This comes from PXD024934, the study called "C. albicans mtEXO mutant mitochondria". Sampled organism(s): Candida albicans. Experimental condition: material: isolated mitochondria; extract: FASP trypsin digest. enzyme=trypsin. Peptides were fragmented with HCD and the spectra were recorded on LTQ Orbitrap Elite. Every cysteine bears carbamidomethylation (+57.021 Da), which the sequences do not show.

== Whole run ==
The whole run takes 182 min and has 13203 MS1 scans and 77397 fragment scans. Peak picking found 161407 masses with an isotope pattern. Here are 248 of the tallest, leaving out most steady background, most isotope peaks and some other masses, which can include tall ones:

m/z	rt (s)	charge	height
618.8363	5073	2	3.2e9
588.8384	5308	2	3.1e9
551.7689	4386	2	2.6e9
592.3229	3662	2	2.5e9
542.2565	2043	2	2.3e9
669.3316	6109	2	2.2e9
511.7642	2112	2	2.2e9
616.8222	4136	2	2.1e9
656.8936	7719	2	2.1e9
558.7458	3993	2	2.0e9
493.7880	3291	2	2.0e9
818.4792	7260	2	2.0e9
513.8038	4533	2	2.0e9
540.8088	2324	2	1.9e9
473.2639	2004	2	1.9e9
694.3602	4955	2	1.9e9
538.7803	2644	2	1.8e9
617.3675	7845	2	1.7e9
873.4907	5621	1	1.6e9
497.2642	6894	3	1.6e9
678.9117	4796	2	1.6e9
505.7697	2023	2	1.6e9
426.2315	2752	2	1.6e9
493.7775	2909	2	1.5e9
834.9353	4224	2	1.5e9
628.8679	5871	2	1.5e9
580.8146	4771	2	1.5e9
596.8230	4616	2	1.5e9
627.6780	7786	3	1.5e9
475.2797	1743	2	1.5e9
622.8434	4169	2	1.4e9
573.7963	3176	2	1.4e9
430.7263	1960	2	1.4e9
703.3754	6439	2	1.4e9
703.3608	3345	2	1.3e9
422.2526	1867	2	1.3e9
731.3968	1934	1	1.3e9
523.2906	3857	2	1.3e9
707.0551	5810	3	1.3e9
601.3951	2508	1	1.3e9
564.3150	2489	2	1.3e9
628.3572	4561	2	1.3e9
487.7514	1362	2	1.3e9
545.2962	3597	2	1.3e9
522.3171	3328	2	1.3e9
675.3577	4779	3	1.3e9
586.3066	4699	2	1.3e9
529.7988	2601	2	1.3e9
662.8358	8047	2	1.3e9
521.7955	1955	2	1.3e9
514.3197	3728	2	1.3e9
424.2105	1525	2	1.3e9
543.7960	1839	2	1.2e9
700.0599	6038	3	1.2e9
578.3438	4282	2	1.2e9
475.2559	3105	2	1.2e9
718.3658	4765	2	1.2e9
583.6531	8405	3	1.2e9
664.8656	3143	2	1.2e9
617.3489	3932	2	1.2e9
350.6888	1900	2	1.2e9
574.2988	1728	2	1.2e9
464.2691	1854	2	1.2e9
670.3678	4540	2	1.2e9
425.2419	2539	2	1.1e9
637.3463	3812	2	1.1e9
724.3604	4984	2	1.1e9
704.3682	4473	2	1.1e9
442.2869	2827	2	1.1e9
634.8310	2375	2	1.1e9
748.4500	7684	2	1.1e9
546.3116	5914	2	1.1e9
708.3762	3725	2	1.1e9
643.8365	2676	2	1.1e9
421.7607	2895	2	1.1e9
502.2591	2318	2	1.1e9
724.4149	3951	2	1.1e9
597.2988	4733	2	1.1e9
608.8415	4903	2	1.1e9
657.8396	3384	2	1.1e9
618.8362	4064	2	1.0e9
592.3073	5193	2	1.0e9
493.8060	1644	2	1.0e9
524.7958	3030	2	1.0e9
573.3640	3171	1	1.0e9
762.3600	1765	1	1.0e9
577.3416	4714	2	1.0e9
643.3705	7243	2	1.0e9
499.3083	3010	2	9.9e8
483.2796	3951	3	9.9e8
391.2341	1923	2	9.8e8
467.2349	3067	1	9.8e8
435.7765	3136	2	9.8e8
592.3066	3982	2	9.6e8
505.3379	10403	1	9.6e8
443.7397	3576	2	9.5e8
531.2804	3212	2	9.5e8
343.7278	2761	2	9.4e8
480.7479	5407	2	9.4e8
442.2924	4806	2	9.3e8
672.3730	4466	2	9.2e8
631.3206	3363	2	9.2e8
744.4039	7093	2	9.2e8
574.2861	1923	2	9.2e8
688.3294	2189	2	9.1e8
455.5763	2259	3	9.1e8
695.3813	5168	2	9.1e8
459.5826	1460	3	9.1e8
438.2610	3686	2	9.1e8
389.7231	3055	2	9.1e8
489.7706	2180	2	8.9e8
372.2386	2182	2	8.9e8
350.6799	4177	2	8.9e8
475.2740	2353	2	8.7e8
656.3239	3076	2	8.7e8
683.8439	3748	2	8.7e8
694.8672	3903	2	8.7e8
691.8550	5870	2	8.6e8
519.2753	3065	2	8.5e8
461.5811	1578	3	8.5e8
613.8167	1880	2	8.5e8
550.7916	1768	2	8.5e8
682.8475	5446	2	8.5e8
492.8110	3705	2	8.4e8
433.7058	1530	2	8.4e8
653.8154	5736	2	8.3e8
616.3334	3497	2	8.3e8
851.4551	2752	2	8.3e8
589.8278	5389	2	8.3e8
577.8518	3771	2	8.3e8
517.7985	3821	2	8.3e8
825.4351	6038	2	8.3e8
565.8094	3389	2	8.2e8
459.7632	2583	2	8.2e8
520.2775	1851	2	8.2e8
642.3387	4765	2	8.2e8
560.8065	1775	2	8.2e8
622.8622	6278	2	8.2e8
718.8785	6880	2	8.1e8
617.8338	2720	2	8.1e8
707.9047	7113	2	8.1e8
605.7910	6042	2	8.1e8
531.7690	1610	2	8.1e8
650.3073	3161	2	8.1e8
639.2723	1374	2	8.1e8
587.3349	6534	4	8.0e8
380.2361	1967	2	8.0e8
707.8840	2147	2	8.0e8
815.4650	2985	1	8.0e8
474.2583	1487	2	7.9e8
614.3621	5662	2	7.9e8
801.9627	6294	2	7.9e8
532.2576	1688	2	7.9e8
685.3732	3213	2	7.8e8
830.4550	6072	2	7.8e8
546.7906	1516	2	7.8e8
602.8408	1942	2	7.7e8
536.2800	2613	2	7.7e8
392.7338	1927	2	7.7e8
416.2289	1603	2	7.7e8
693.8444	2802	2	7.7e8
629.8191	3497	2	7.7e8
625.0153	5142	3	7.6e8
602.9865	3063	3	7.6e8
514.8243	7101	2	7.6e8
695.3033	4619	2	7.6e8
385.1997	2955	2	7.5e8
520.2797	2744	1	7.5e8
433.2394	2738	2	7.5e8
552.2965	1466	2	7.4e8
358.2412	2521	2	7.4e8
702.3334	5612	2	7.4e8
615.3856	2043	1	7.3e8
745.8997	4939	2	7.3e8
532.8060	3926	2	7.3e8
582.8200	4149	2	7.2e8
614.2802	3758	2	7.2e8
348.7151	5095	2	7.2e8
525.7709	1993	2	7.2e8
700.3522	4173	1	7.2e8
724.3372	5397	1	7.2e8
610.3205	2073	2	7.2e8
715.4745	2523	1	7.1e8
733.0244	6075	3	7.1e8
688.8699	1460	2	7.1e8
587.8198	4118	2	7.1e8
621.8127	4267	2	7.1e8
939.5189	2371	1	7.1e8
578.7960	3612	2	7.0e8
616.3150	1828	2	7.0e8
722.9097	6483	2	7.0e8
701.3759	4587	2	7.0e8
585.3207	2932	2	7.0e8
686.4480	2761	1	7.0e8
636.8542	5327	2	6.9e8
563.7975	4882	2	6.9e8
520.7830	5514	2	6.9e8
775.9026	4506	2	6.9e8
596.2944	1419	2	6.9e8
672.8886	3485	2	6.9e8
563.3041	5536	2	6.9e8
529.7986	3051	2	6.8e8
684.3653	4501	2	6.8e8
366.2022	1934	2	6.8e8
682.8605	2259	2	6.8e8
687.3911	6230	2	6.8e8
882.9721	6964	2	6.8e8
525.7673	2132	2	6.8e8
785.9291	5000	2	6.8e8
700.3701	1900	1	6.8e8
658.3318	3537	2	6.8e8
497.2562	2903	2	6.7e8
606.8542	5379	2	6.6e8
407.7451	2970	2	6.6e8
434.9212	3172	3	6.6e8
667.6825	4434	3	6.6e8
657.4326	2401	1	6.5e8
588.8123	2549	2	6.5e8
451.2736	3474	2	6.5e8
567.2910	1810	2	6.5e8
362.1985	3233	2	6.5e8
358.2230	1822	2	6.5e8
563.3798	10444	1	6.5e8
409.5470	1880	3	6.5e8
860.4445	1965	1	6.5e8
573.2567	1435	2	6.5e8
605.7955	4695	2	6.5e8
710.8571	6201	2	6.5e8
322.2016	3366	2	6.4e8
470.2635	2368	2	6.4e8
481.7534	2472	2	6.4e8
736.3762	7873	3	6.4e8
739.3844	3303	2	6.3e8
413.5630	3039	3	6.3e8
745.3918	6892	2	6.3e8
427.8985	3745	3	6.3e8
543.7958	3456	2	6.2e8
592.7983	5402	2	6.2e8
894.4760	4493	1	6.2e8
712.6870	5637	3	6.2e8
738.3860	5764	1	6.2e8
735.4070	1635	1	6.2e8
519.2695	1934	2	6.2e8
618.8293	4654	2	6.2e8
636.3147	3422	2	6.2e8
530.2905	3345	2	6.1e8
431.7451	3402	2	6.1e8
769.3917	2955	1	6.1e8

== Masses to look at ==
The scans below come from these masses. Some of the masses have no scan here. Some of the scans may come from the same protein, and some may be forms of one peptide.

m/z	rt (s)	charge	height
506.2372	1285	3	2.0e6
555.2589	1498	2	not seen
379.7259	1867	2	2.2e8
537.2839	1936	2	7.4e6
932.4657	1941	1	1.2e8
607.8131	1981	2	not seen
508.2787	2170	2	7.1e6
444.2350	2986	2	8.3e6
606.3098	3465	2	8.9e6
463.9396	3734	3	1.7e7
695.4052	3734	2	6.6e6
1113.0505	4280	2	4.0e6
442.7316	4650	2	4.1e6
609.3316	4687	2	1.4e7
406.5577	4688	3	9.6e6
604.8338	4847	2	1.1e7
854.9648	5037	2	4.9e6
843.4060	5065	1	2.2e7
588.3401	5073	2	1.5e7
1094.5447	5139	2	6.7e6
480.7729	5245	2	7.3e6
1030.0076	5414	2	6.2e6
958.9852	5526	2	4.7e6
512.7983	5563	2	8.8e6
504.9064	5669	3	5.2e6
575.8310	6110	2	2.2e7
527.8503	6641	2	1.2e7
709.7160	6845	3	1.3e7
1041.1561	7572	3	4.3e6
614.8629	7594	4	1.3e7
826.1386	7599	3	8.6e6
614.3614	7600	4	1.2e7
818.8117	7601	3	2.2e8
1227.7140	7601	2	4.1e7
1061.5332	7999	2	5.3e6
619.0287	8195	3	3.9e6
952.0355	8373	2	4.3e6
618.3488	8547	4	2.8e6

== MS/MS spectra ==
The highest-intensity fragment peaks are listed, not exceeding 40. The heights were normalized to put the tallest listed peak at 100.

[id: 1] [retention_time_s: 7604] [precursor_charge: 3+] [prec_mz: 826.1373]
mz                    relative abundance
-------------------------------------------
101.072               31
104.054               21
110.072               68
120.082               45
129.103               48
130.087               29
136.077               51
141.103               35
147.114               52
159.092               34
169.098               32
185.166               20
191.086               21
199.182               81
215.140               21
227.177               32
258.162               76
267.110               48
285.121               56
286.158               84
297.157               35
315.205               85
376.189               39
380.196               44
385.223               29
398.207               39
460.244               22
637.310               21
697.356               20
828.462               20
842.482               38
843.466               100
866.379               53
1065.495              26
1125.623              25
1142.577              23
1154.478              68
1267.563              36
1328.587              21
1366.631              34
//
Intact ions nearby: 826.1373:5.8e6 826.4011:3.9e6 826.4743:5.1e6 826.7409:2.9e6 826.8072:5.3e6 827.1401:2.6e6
Likeliest peptide: unidentified

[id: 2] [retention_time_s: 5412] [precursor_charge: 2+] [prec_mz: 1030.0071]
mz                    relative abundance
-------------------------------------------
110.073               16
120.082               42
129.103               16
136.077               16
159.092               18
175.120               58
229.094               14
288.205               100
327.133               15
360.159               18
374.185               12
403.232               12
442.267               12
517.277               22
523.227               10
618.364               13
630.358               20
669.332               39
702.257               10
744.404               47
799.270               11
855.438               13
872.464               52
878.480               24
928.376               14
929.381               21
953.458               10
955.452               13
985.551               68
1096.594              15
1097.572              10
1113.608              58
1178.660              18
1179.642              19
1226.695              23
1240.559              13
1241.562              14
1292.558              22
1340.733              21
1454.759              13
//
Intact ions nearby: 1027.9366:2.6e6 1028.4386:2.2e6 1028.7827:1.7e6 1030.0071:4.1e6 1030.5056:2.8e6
Likeliest peptide: FDNNNNNLQLQNLNDIR (prob. 99%)
Annotation: immonium F at 120.082 | y1 at 175.120 | int NN at 229.094 | y2 at 288.205 | y3 at 403.232 | y4 at 517.277 | y5 at 630.358 | b6-NH3 at 702.257 | y6 at 744.404 | y7-NH3 at 855.438 | y7 at 872.464 | b8-NH3 at 929.381 | y8 at 985.551 | y9 at 1113.608 | y10 at 1226.695 | y11 at 1340.733

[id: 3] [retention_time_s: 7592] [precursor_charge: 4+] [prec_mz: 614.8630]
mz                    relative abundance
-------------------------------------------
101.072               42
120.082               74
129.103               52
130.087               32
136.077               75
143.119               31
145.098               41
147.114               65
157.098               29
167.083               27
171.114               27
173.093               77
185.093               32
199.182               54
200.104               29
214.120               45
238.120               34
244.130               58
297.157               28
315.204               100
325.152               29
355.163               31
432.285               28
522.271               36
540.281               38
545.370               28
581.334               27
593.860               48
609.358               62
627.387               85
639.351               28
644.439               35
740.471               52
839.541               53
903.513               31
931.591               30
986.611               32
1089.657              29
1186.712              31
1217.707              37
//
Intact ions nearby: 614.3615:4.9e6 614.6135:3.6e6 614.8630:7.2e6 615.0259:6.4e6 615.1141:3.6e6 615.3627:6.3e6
Likeliest peptide: LLGDVTIAQGGVLPNIHQSLLPAK selected as M+2 (prob. 60%)
Annotation: immonium Q at 101.072 | y1-H2O at 129.103 | y1-NH3 at 130.087 | y1 at 147.114 | a2 at 199.182 | int GGV at 214.120 | y3 at 315.204 | b6-H2O at 581.334 | y11^2 at 609.358 | y11 at 1217.707

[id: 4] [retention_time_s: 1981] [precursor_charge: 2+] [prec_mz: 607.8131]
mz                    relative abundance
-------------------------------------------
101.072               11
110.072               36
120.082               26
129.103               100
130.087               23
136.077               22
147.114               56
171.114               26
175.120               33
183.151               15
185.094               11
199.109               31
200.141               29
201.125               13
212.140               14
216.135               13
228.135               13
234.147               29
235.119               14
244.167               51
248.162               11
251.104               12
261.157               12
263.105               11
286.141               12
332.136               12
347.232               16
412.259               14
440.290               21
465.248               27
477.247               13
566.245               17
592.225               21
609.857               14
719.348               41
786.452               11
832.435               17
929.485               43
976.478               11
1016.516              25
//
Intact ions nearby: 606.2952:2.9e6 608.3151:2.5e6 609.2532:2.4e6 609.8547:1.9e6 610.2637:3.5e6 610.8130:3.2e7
Likeliest peptide: TPSPLGNAGASSR (prob. 99%)
Annotation: a2 at 171.114 | y1 at 175.120 | b2 at 199.109 | b3 at 286.141 | y10^2 at 465.248 | y5 at 477.247 | y8 at 719.348 | y9 at 832.435 | y10 at 929.485 | y11 at 1016.516

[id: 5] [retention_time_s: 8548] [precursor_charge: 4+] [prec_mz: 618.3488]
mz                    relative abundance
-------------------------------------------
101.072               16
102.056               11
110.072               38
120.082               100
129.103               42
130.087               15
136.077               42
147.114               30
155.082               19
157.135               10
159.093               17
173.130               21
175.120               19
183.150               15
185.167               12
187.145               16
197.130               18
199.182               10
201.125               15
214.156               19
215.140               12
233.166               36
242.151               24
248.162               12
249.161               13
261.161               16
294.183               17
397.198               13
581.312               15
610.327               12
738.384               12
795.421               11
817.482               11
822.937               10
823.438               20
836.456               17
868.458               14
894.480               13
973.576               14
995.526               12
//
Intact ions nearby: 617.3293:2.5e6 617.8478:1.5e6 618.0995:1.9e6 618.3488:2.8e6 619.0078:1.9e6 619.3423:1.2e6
Likeliest peptide: IKFPDASILQINFIENVHEIK selected as M+2 (prob. 35%) / LPMHIVSSPQSPMIHLRLREK selected as M+1 (prob. 10%)
Annotation, taking the likeliest candidate: immonium Q at 101.072 | immonium E at 102.056 | immonium H at 110.072 | immonium F at 120.082 | y1-H2O at 129.103 | y1-NH3 at 130.087 | y1 at 147.114 | y7 at 868.458

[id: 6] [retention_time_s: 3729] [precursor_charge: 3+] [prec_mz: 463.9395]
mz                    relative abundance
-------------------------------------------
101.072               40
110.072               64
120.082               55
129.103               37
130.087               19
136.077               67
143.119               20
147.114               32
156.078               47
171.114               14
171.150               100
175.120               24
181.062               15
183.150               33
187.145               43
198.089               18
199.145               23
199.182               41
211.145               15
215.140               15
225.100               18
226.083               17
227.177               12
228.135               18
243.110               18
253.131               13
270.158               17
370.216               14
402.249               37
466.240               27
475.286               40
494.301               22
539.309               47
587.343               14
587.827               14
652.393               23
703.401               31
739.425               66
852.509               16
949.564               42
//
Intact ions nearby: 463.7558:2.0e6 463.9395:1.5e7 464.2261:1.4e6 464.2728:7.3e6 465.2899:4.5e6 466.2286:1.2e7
Likeliest peptide: VVQNPLSLHAVGR (prob. 99%)
Annotation: immonium Q at 101.072 | immonium H at 110.072 | int AV-CO at 143.119 | int AV at 171.114 | a2 at 171.150 | y1 at 175.120 | int PL-CO at 183.150 | b2 at 199.145 | int PL at 211.145 | int VQ at 228.135 | int QN at 243.110 | y5^2 at 270.158 | y7^2 at 370.216 | y4 at 402.249 | y9^2 at 475.286 | y5 at 539.309 | y11-NH3^2 at 587.827 | y6 at 652.393 | y7 at 739.425 | y8 at 852.509 | y9 at 949.564

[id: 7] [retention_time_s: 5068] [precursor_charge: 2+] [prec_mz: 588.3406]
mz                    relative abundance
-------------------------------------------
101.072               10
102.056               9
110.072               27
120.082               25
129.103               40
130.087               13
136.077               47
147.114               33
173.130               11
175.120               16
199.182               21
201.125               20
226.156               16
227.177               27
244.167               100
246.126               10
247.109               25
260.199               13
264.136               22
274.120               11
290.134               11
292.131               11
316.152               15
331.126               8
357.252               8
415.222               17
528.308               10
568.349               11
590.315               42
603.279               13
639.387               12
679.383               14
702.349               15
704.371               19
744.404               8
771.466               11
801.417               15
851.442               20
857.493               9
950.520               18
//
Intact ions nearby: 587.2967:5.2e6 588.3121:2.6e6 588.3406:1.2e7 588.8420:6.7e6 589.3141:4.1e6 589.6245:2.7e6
Likeliest peptide: QYITDVVIPK (prob. 99%)
Annotation: a1 at 101.072 | y1-H2O at 129.103 | y1-NH3 at 130.087 | immonium Y at 136.077 | y1 at 147.114 | y2-H2O at 226.156 | y2 at 244.167 | a2 at 264.136 | b2-H2O at 274.120 | b2 at 292.131 | int TDV at 316.152 | y3 at 357.252 | int TDVV at 415.222 | b5-H2O at 603.279 | b6-H2O at 702.349 | y7 at 771.466 | b7-H2O at 801.417

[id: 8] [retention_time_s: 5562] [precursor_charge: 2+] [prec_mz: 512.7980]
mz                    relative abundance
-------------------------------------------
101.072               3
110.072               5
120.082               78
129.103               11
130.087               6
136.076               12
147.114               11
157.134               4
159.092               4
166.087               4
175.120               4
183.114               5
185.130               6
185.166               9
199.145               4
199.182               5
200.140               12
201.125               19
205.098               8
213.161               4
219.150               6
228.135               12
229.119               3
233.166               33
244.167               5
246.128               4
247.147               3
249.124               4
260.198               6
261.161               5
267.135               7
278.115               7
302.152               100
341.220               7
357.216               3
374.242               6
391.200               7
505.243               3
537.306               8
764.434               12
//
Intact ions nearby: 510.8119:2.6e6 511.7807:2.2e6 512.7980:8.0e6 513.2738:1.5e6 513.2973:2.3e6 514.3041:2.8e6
Likeliest peptide: FINIYNLK (prob. 99%)
Annotation: immonium F at 120.082 | y1-H2O at 129.103 | y1-NH3 at 130.087 | immonium Y at 136.076 | y1 at 147.114 | a2 at 233.166 | y2 at 260.198 | b2 at 261.161 | int INI at 341.220 | y3-NH3 at 357.216 | y3 at 374.242 | int NIY at 391.200 | int NIYN at 505.243 | y4 at 537.306 | y6 at 764.434

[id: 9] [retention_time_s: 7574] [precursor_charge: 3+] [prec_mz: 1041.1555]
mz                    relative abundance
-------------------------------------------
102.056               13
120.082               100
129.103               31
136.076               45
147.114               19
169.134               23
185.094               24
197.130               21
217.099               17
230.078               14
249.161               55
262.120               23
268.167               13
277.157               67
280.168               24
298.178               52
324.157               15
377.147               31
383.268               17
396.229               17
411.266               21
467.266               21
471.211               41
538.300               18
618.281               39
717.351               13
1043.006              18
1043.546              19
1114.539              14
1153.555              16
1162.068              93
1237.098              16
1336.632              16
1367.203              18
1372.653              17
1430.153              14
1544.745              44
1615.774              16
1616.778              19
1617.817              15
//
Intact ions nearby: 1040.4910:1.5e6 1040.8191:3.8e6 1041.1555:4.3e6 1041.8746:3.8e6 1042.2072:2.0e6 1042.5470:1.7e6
Likeliest peptide: FNDASLDEFNETLGLDKETNTEFNEVK selected as M+2 (prob. 55%)
Annotation: immonium E at 102.056 | immonium F at 120.082 | y1-H2O at 129.103 | y1 at 147.114 | b2 at 262.120 | b3 at 377.147 | y19^2 at 1114.539 | y23^2 at 1336.632

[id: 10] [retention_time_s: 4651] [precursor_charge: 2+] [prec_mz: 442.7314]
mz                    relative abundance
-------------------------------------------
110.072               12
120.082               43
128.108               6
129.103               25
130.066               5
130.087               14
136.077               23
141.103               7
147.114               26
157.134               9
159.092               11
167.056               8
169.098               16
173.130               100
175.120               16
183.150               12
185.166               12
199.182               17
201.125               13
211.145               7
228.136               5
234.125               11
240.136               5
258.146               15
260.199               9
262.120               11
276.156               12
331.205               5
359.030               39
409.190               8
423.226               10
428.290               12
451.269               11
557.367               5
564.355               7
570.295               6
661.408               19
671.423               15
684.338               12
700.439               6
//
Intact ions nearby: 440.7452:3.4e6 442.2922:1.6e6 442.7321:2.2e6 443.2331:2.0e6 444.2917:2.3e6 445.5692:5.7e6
Likeliest peptide: SLNFFEK (prob. 99%)
Annotation: immonium F at 120.082 | y1-H2O at 129.103 | y1-NH3 at 130.087 | y1 at 147.114 | a2 at 173.130 | b2 at 201.125 | int LN at 228.136 | int NF-CO at 234.125 | y2-H2O at 258.146 | int NF at 262.120 | y2 at 276.156 | int NFF at 409.190 | y3 at 423.226 | y4 at 570.295 | y5 at 684.338

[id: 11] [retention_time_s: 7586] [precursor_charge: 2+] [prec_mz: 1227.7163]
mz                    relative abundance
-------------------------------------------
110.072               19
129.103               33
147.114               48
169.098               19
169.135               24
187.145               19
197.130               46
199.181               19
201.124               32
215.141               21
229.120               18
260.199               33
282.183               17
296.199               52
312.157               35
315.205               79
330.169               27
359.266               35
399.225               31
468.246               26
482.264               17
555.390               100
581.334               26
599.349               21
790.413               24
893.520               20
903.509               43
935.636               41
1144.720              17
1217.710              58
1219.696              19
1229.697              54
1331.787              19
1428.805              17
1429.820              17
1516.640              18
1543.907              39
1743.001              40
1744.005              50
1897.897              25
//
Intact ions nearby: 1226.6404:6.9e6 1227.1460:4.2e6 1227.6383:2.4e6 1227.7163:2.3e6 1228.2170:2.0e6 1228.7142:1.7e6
Likeliest peptide: LLGDVTIAQGGVLPNIHQSLLPAK (prob. 90%)
Annotation: immonium H at 110.072 | y1-H2O at 129.103 | y1 at 147.114 | a2 at 199.181 | y2-NH3 at 201.124 | int LPA at 282.183 | y3 at 315.205 | b4 at 399.225 | b6-H2O at 581.334 | b6 at 599.349 | y8 at 893.520 | y11 at 1217.710 | y15 at 1543.907 | y17 at 1743.001 | y17 iso1 at 1744.005

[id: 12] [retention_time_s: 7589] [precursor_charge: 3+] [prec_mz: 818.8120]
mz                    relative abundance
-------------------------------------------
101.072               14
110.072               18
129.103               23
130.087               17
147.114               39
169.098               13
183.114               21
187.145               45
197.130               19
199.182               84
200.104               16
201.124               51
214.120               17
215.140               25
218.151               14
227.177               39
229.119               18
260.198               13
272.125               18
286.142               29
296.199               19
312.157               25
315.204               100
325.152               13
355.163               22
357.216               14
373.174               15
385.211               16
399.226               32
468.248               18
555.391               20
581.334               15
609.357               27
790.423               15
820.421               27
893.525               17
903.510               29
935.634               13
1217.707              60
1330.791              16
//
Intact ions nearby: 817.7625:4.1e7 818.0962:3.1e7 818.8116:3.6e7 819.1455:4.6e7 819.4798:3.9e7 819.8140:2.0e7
The same neutral mass as scan 11, in a different charge state and at about the same time. Shared peaks include scan 11's b4, y1, y3, y8 and y11.
Likeliest peptide: LLGDVTIAQGGVLPNIHQSLLPAK (prob. 90%)
Annotation: immonium Q at 101.072 | immonium H at 110.072 | y1-H2O at 129.103 | y1-NH3 at 130.087 | y1 at 147.114 | int PA at 169.098 | int TI-CO at 187.145 | int TI-H2O at 197.130 | a2 at 199.182 | int AQ at 200.104 | y2-NH3 at 201.124 | int GGV at 214.120 | int TI at 215.140 | y2 at 218.151 | b2 at 227.177 | int GDV at 272.125 | int LGD at 286.142 | y3 at 315.204 | int GDVT at 373.174 | int LGDV at 385.211 | b4 at 399.226 | b6-H2O at 581.334 | y11^2 at 609.357 | y8 at 893.525 | y11 at 1217.707 | y12 at 1330.791

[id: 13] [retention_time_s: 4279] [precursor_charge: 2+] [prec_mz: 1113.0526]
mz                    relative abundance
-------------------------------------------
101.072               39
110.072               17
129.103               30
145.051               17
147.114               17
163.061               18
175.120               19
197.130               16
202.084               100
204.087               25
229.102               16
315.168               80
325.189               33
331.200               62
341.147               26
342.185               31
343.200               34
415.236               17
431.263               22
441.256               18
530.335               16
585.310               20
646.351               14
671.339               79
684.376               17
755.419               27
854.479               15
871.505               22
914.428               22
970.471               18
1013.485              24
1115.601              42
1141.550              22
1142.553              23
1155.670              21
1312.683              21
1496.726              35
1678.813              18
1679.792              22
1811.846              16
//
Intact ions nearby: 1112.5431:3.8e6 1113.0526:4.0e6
Likeliest peptide: SNLVDAQGNAIQVNEPQDPSK selected as M+1 (prob. 99%)
Annotation: immonium Q at 101.072 | y1-H2O at 129.103 | y1 at 147.114 | b2 at 202.084 | b3 at 315.168 | y3 at 331.200 | int NEP at 341.147 | y6 at 671.339 | y8 at 914.428 | b10 at 970.471 | y9 at 1013.485 | y10 at 1141.550 | y10 iso1 at 1142.553 | y14 at 1496.726 | y16-NH3 at 1678.813

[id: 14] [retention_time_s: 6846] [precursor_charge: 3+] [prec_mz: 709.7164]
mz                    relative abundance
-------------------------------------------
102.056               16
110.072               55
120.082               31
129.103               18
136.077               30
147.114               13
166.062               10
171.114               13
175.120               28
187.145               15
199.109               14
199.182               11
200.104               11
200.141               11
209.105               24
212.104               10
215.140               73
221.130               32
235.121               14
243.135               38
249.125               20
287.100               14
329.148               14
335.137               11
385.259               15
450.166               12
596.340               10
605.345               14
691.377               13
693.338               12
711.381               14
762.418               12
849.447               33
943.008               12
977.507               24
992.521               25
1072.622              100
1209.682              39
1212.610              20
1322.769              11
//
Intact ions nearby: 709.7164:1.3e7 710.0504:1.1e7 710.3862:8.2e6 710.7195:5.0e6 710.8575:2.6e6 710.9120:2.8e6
Likeliest peptide: IEDNGYLIHPTFQTLPLR (prob. 90%)
Annotation: immonium E at 102.056 | immonium H at 110.072 | immonium F at 120.082 | immonium Y at 136.077 | int PT-CO at 171.114 | y1 at 175.120 | int PT at 199.109 | a2 at 215.140 | int TF-CO at 221.130 | int HP at 235.121 | b2 at 243.135 | int TF at 249.125 | int DNG at 287.100 | int NGY at 335.137 | y3 at 385.259 | int DNGY at 450.166 | y10-H2O^2 at 596.340 | y10^2 at 605.345 | y16^2 at 943.008 | y9 at 1072.622 | y10 at 1209.682 | y11 at 1322.769
Further peaks fit a co-eluting peptide: AGAELQSATSAAVSR/2 at m/z 709.87, with b3 at 200.104 | b4 at 329.148 | y7 at 691.377 | y8 at 762.418 | y9 at 849.447 | y10 at 977.507

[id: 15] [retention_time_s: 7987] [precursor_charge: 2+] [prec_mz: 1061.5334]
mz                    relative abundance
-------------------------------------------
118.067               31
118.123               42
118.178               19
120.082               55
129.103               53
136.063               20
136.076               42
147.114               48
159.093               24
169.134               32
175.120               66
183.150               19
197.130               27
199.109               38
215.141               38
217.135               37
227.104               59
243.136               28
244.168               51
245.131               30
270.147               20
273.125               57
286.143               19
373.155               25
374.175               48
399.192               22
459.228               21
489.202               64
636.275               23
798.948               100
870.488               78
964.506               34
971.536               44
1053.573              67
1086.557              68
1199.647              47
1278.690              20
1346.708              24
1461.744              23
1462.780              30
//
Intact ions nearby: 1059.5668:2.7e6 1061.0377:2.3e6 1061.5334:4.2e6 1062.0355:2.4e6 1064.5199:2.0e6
Likeliest peptide: SSIPEFDFIDTPVSGGVAGAR (prob. 90%)
Annotation: immonium F at 120.082 | y1 at 175.120 | b3-H2O at 270.147 | int PEF at 374.175 | int PEFD at 489.202 | int PEFDF at 636.275 | y10 at 870.488 | y11 at 971.536 | y12 at 1086.557 | y13 at 1199.647 | y14 at 1346.708 | y15 at 1461.744

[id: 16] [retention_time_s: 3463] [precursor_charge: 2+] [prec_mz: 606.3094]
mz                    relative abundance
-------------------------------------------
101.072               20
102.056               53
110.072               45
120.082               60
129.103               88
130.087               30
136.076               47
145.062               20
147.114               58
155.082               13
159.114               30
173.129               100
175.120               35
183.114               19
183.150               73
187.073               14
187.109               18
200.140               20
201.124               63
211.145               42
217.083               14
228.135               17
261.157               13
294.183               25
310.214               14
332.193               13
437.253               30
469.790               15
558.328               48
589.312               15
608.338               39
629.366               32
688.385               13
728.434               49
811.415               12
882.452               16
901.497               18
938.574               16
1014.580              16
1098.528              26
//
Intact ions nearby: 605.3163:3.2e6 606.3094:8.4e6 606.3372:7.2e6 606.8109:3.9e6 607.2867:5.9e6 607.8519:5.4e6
Likeliest peptide: ISEANQQFFK (prob. 99%)
Annotation: immonium Q at 101.072 | immonium E at 102.056 | immonium F at 120.082 | y1-H2O at 129.103 | y1-NH3 at 130.087 | y1 at 147.114 | a2 at 173.129 | b2-H2O at 183.114 | b2 at 201.124 | y2 at 294.183 | y6 at 811.415 | y7 at 882.452 | y9 at 1098.528
Further peaks fit a co-eluting peptide: SGEPIVAPSLNK/2 at m/z 606.34, with b2 at 145.062 | y2 at 261.157 | y5 at 558.328 | y6 at 629.366 | y7 at 728.434 | y9 at 938.574

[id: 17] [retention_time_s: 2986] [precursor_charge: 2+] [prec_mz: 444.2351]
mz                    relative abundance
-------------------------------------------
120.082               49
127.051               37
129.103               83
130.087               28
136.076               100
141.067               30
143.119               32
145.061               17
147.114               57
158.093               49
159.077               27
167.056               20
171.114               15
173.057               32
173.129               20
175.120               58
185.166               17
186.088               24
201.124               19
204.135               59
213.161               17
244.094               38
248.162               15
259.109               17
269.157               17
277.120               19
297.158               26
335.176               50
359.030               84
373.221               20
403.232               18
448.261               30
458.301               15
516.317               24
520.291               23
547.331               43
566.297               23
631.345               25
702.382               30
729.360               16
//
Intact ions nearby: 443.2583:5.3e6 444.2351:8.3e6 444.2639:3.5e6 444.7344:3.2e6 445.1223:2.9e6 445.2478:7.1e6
Likeliest peptide: NAADILDR (prob. 99%)
Annotation: a2 at 158.093 | y1 at 175.120 | b2 at 186.088 | y3 at 403.232 | y4 at 516.317 | y5 at 631.345 | y6 at 702.382

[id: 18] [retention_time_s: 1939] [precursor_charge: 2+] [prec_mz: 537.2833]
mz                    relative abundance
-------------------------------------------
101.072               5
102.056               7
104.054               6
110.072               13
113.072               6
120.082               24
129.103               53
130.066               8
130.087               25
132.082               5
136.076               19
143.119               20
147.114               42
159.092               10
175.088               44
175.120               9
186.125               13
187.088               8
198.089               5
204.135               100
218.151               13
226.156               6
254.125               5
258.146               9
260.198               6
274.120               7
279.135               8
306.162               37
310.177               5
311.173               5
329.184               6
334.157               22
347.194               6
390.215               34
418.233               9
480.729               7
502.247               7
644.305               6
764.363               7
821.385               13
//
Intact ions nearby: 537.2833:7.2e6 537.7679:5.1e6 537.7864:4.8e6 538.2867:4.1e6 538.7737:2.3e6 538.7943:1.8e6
Likeliest peptide: unassigned

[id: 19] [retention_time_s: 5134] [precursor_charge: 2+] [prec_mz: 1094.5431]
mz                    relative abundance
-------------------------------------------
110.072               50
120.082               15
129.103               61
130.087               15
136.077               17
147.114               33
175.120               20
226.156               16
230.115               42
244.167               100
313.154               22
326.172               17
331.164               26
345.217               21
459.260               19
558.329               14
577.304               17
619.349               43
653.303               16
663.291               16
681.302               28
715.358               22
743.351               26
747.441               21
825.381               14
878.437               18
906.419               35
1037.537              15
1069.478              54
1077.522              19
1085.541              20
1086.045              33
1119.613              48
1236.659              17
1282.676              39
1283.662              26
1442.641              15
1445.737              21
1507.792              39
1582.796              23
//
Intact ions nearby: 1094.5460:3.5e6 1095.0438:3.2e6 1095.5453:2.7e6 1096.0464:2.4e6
Likeliest peptide: TQTFQHYYPYTSLVNTPK (prob. 99%)
Annotation: immonium H at 110.072 | immonium F at 120.082 | y1-H2O at 129.103 | y1-NH3 at 130.087 | immonium Y at 136.077 | y1 at 147.114 | y2-H2O at 226.156 | b2 at 230.115 | y2 at 244.167 | b3-H2O at 313.154 | b3 at 331.164 | y3 at 345.217 | y4 at 459.260 | y5 at 558.329 | a6 at 715.358 | b6 at 743.351 | b7 at 906.419 | b8 at 1069.478 | precursor-H2O^2 at 1085.541 | precursor-NH3^2 at 1086.045 | y10 at 1119.613 | y11 at 1282.676 | y12 at 1445.737 | y13 at 1582.796

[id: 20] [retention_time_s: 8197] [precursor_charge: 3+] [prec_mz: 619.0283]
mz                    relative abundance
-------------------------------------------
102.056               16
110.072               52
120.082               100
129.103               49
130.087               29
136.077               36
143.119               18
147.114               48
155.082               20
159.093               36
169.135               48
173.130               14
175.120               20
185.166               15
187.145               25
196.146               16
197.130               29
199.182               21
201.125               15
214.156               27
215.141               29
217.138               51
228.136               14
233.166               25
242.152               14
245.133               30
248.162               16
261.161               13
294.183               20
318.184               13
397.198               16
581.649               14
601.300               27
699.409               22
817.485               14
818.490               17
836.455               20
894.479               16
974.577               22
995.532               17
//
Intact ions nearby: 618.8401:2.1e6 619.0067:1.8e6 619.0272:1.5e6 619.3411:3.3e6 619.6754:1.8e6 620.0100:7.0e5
Likeliest peptide: IMLIWELQKPDLNLK selected as M+1 (prob. 55%)
Annotation: immonium E at 102.056 | y1-H2O at 129.103 | y1-NH3 at 130.087 | y1 at 147.114 | immonium W at 159.093 | a2 at 217.138 | b2 at 245.133 | y6 at 699.409

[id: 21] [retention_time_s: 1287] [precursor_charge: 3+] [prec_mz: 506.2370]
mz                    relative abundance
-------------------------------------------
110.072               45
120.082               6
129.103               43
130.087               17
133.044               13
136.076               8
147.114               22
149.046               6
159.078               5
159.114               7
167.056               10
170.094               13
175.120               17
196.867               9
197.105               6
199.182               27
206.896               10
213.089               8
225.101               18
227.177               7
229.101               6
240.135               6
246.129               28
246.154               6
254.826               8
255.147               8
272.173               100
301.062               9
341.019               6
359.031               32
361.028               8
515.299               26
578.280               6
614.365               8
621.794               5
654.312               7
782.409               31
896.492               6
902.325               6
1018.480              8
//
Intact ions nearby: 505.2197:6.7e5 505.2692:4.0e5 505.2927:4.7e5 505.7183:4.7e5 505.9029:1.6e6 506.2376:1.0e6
Likeliest peptide: CLSHSDDSVDRPK selected as M+1 (prob. 99%)
Annotation: immonium H at 110.072 | y1-H2O at 129.103 | y1-NH3 at 130.087 | a1 at 133.044 | y1 at 147.114 | a2 at 246.129 | y4 at 515.299 | y10^2 at 578.280 | y5 at 614.365 | y11^2 at 621.794 | b8 at 902.325 | y9 at 1018.480

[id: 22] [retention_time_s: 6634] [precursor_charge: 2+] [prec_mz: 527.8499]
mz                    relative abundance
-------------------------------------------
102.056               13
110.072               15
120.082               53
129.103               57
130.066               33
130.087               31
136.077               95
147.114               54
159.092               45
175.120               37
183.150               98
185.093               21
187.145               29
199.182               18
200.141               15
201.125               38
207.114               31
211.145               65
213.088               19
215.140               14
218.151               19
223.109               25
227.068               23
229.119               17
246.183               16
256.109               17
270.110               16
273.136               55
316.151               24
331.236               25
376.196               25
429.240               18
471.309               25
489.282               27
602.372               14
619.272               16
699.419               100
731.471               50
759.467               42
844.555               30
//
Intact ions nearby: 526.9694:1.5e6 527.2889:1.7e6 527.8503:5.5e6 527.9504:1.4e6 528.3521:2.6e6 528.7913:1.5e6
Likeliest peptide: LPLTLSAIVK (prob. 99%)
Annotation: y1-H2O at 129.103 | y1-NH3 at 130.087 | y1 at 147.114 | a2 at 183.150 | b2 at 211.145 | y2 at 246.183 | y9^2 at 471.309 | y7 at 731.471 | y8 at 844.555

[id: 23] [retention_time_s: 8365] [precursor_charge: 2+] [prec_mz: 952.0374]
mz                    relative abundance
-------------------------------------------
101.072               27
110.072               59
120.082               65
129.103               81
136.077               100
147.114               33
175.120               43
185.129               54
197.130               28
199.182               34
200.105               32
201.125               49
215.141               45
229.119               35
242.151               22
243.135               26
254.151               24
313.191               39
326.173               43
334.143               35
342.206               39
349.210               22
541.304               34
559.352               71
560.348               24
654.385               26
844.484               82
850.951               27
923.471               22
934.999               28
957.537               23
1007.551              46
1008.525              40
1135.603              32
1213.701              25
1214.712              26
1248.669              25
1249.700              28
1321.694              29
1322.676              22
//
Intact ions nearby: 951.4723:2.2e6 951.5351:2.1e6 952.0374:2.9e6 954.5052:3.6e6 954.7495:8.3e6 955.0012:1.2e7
Likeliest peptide: LDIAQLIQYPSTPITTK selected as M+1 (prob. 99%)
Annotation: immonium Q at 101.072 | y1-H2O at 129.103 | immonium Y at 136.077 | y1 at 147.114 | a2 at 201.125 | b2 at 229.119 | int IAQ at 313.191 | b3 at 342.206 | y3 at 349.210 | b5 at 541.304 | y5 at 559.352 | b6 at 654.385 | y8 at 844.484 | y9 at 1007.551 | y10 at 1135.603

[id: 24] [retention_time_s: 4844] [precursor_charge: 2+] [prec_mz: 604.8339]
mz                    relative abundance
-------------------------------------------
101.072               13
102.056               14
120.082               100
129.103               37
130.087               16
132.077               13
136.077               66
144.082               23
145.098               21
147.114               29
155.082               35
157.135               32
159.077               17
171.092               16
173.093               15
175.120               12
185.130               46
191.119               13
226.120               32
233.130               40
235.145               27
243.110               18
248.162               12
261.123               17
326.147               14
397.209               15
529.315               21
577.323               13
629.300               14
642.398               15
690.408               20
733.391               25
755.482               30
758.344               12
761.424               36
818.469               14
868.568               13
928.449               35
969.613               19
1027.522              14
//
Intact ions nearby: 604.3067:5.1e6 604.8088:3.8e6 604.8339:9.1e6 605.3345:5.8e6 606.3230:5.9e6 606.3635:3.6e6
Likeliest peptide: ATAFQIESLTK (prob. 99%)
Annotation: immonium Q at 101.072 | immonium E at 102.056 | immonium F at 120.082 | y1-H2O at 129.103 | y1-NH3 at 130.087 | a2 at 145.098 | y1 at 147.114 | b2-H2O at 155.082 | b2 at 173.093 | b3-H2O at 226.120 | y2 at 248.162 | y5 at 577.323 | y6 at 690.408 | y7 at 818.469

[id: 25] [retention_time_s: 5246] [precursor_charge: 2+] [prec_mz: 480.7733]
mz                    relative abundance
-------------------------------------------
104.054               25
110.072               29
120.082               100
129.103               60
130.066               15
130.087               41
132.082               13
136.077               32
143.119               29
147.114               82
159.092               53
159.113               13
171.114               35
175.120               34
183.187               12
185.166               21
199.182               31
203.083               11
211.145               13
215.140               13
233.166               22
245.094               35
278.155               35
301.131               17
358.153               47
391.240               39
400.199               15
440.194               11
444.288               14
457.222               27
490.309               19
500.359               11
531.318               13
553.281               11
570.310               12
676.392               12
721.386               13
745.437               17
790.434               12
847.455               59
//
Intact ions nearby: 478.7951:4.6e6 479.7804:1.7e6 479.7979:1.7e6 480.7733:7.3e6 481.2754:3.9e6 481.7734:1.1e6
Likeliest peptide: IGNWVLMK (prob. 99%)
Annotation: immonium M at 104.054 | y1-H2O at 129.103 | y1-NH3 at 130.087 | a2 at 143.119 | y1 at 147.114 | immonium W at 159.092 | b2 at 171.114 | y2 at 278.155 | int NW at 301.131 | int GNW at 358.153 | y3 at 391.240 | int NWV at 400.199 | int GNWV at 457.222 | y4 at 490.309 | b5-NH3 at 553.281 | b5 at 570.310 | y5 at 676.392 | y6 at 790.434 | y7 at 847.455

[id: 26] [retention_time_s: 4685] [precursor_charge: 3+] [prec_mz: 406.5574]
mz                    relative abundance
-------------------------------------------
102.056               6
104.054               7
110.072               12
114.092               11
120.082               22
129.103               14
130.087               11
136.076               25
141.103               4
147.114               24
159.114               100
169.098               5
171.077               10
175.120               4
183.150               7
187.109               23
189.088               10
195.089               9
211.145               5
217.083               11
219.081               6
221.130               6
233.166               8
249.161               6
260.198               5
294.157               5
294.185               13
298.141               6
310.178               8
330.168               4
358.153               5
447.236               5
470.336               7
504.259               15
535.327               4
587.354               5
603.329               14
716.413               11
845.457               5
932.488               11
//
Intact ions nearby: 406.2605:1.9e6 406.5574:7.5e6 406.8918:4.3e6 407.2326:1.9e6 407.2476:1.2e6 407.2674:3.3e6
Likeliest peptide: SVVSELVGHYK (prob. 99%)
Annotation: immonium E at 102.056 | immonium H at 110.072 | y1-H2O at 129.103 | y1-NH3 at 130.087 | immonium Y at 136.076 | y1 at 147.114 | a2 at 159.114 | b2-H2O at 169.098 | b2 at 187.109 | int SE-CO at 189.088 | int GH at 195.089 | int SE at 217.083 | int VGH at 294.157 | y2 at 310.178 | int SEL at 330.168 | int GHY at 358.153 | y3 at 447.236 | y4 at 504.259 | y5 at 603.329 | y6 at 716.413 | y7 at 845.457 | y8 at 932.488

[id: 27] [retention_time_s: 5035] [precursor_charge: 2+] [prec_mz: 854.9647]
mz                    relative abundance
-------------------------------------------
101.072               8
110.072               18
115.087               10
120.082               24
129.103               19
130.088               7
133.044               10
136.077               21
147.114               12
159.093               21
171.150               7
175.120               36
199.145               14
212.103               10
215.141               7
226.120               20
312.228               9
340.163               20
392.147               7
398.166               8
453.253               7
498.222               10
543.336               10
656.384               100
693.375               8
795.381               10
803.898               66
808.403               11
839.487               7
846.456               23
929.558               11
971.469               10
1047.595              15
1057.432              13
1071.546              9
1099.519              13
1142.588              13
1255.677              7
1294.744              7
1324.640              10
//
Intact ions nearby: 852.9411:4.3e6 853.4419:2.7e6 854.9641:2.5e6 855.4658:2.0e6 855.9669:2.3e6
Likeliest peptide: NPADPERPIVGQIFR (prob. 85%)
Annotation: immonium Q at 101.072 | immonium F at 120.082 | y1 at 175.120 | b2 at 212.103 | b4 at 398.166 | y9^2 at 543.336 | y11^2 at 656.384 | precursor-NH3^2 at 846.456 | y8 at 929.558 | b10-H2O at 1071.546 | y11-NH3 at 1294.744

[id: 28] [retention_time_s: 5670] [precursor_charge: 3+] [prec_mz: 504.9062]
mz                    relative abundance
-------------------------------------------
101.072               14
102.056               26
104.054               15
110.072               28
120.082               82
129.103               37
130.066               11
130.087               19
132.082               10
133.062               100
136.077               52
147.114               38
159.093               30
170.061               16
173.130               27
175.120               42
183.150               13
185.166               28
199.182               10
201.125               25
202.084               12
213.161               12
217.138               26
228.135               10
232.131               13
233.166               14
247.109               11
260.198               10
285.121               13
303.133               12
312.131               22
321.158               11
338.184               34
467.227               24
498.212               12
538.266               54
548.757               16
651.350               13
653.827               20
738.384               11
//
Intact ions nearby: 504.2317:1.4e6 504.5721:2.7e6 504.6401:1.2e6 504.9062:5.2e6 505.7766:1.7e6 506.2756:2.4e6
Likeliest peptide: SSHWFESLAEYR selected as M+1 (prob. 99%)
Annotation: immonium E at 102.056 | immonium H at 110.072 | immonium F at 120.082 | immonium Y at 136.077 | immonium W at 159.093 | int SL-CO at 173.130 | y1 at 175.120 | int SL at 201.125 | b3 at 312.131 | y2-NH3 at 321.158 | y2 at 338.184 | y3 at 467.227 | b4 at 498.212 | y4 at 538.266 | y5 at 651.350 | y6 at 738.384

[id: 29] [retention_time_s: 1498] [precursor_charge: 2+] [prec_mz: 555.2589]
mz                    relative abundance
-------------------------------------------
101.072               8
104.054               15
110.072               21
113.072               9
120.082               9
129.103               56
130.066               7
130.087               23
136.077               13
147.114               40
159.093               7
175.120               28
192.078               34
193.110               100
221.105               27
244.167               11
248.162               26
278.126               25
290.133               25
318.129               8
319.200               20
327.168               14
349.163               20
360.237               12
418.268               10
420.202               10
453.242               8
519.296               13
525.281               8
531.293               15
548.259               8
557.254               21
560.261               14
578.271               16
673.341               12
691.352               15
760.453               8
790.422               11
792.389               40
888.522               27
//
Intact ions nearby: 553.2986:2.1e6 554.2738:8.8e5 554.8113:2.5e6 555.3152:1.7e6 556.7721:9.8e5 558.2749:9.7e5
Likeliest peptide: MWSTEDGKR (prob. 90%)
Annotation: immonium M at 104.054 | immonium W at 159.093 | y1 at 175.120 | a2 at 290.133 | b2 at 318.129 | y3 at 360.237 | y7 at 792.389

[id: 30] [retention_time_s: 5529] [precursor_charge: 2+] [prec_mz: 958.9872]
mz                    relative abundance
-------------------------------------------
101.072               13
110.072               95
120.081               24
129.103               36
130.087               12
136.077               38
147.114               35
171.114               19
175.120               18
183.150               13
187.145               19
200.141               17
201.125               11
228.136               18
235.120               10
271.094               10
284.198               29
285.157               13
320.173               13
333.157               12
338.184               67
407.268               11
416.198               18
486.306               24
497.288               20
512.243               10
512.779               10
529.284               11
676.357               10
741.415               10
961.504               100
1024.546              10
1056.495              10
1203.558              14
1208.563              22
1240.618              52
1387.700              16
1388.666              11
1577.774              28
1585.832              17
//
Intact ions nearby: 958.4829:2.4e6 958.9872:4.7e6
Likeliest peptide: MGINIFPCGATHGTGLAAK selected as M+1 (prob. 60%)
Annotation: immonium H at 110.072 | immonium F at 120.081 | y1-H2O at 129.103 | y1-NH3 at 130.087 | y1 at 147.114 | y2-H2O at 200.141 | y2-NH3 at 201.125 | int GIN at 285.157 | b4 at 416.198 | b5 at 529.284 | b6 at 676.357 | y13 at 1240.618 | y14 at 1387.700

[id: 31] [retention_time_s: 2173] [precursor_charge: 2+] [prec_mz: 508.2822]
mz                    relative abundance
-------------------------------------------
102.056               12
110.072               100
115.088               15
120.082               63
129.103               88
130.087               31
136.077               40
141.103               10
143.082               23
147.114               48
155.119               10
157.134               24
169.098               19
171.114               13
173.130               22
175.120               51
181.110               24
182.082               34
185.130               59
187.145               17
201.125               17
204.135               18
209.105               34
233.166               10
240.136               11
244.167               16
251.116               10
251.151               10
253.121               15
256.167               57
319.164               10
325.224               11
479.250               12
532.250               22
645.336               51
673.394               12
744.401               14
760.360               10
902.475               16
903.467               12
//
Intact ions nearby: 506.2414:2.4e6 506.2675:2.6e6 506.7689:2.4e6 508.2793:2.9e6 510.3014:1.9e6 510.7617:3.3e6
Likeliest peptide: LGTVLENNR (prob. 99%)
Annotation: immonium E at 102.056 | b2 at 171.114 | y1 at 175.120 | a3 at 244.167 | y4 at 532.250 | y5 at 645.336 | y6 at 744.401 | y8 at 902.475

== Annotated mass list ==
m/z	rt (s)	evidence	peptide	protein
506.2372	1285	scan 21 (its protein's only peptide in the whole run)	CLSHSDDSVDRPK selected as M+1	UspA domain-containing protein (A0A1D8PNU5) (rests on one peptide)
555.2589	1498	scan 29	MWSTEDGKR	RSC2
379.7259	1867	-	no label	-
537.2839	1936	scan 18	no label	-
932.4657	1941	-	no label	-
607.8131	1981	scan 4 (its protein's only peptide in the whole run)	TPSPLGNAGASSR	UspA domain-containing protein (A0A1D8PNU5) (rests on one peptide)
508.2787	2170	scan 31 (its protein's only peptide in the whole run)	LGTVLENNR	TAH18 (rests on one peptide)
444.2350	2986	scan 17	NAADILDR	Vacuolar protein 14 C-terminal Fig4-binding domain-containing protein (Q5A352)
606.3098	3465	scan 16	ISEANQQFFK	Vacuolar protein 14 C-terminal Fig4-binding domain-containing protein (Q5A352)
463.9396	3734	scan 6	VVQNPLSLHAVGR	RSC2
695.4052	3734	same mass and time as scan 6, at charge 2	VVQNPLSLHAVGR	RSC2
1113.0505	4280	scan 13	SNLVDAQGNAIQVNEPQDPSK selected as M+1	Vacuolar protein 14 C-terminal Fig4-binding domain-containing protein (Q5A352)
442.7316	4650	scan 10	SLNFFEK	N-acetylglucosaminylphosphatidylinositol deacetylase (A0A1D8PEU2)
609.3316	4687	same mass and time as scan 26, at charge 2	SVVSELVGHYK	HPD1
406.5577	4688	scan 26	SVVSELVGHYK	HPD1
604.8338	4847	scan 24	ATAFQIESLTK	Vacuolar protein 14 C-terminal Fig4-binding domain-containing protein (Q5A352)
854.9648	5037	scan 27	NPADPERPIVGQIFR	RSC2
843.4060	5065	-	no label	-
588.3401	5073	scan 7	QYITDVVIPK	RSC2
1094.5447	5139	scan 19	TQTFQHYYPYTSLVNTPK	N-acetylglucosaminylphosphatidylinositol deacetylase (A0A1D8PEU2)
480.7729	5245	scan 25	IGNWVLMK	RSC2
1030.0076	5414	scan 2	FDNNNNNLQLQNLNDIR	N-acetylglucosaminylphosphatidylinositol deacetylase (A0A1D8PEU2)
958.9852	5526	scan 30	MGINIFPCGATHGTGLAAK selected as M+1 (uncertain)	HPD1, if the peptide is right
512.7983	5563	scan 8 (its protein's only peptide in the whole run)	FINIYNLK	TUG ubiquitin-like domain-containing protein (Q59YG7) (rests on one peptide)
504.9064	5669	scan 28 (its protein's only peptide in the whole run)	SSHWFESLAEYR selected as M+1	COE1 (rests on one peptide)
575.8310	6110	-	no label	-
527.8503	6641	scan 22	LPLTLSAIVK	Vacuolar protein 14 C-terminal Fig4-binding domain-containing protein (Q5A352)
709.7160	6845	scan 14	IEDNGYLIHPTFQTLPLR	RSC2
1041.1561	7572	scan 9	FNDASLDEFNETLGLDKETNTEFNEVK selected as M+2 (uncertain)	Vacuolar protein 14 C-terminal Fig4-binding domain-containing protein (Q5A352), if the peptide is right
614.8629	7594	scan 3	LLGDVTIAQGGVLPNIHQSLLPAK selected as M+2 (uncertain)	HTA2, if the peptide is right
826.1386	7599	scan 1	no label	-
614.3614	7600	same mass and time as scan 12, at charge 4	LLGDVTIAQGGVLPNIHQSLLPAK	HTA2
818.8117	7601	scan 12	LLGDVTIAQGGVLPNIHQSLLPAK	HTA2
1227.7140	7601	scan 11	LLGDVTIAQGGVLPNIHQSLLPAK	HTA2
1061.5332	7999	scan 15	SSIPEFDFIDTPVSGGVAGAR	HPD1
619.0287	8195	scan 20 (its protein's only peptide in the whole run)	IMLIWELQKPDLNLK selected as M+1 (uncertain)	TUG ubiquitin-like domain-containing protein (Q59YG7), if the peptide is right (rests on one peptide)
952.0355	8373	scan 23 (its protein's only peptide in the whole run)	LDIAQLIQYPSTPITTK selected as M+1	UspA domain-containing protein (A0A1D8PNU5) (rests on one peptide)
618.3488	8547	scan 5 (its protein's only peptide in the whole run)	IKFPDASILQINFIENVHEIK selected as M+2 (only a guess)	TUG ubiquitin-like domain-containing protein (Q59YG7), if the peptide is right (rests on one peptide)

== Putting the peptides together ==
- Scans 2, 10 and 19: 3 peptides of N-acetylglucosaminylphosphatidylinositol deacetylase (CAALFM_C110320WA, A0A1D8PEU2). These scans cover residues 41-58, 245-251 and 293-309 of its 354 residues.
- Scans 4, 21 and 23: 3 peptides of UspA domain-containing protein (CAALFM_C503980WA, A0A1D8PNU5). These scans cover residues 210-222, 243-259 and 775-787 of its 825 residues.
- Scans 6, 7, 14, 25, 27 and 29: 6 peptides of Chromatin structure-remodeling complex subunit RSC1 (RSC2, A0A1D8PCV8). These scans cover residues 23-40, 48-60, 103-112 and 372-403 of its 795 residues.
- Scans 13, 16, 17, 22 and 24: 5 peptides of Vacuolar protein 14 C-terminal Fig4-binding domain-containing protein (CAALFM_CR08430WA, Q5A352). These scans cover residues 25-35, 149-156, 183-203, 522-531 and 596-605 of its 890 residues. Scan 9 may belong here too.
- Scans 15 and 26: 2 peptides of 3-hydroxyisobutyrate dehydrogenase (HPD1, A0A1D8PQ07). These scans cover residues 105-115 and 148-168 of its 354 residues. Scan 30 may belong here too.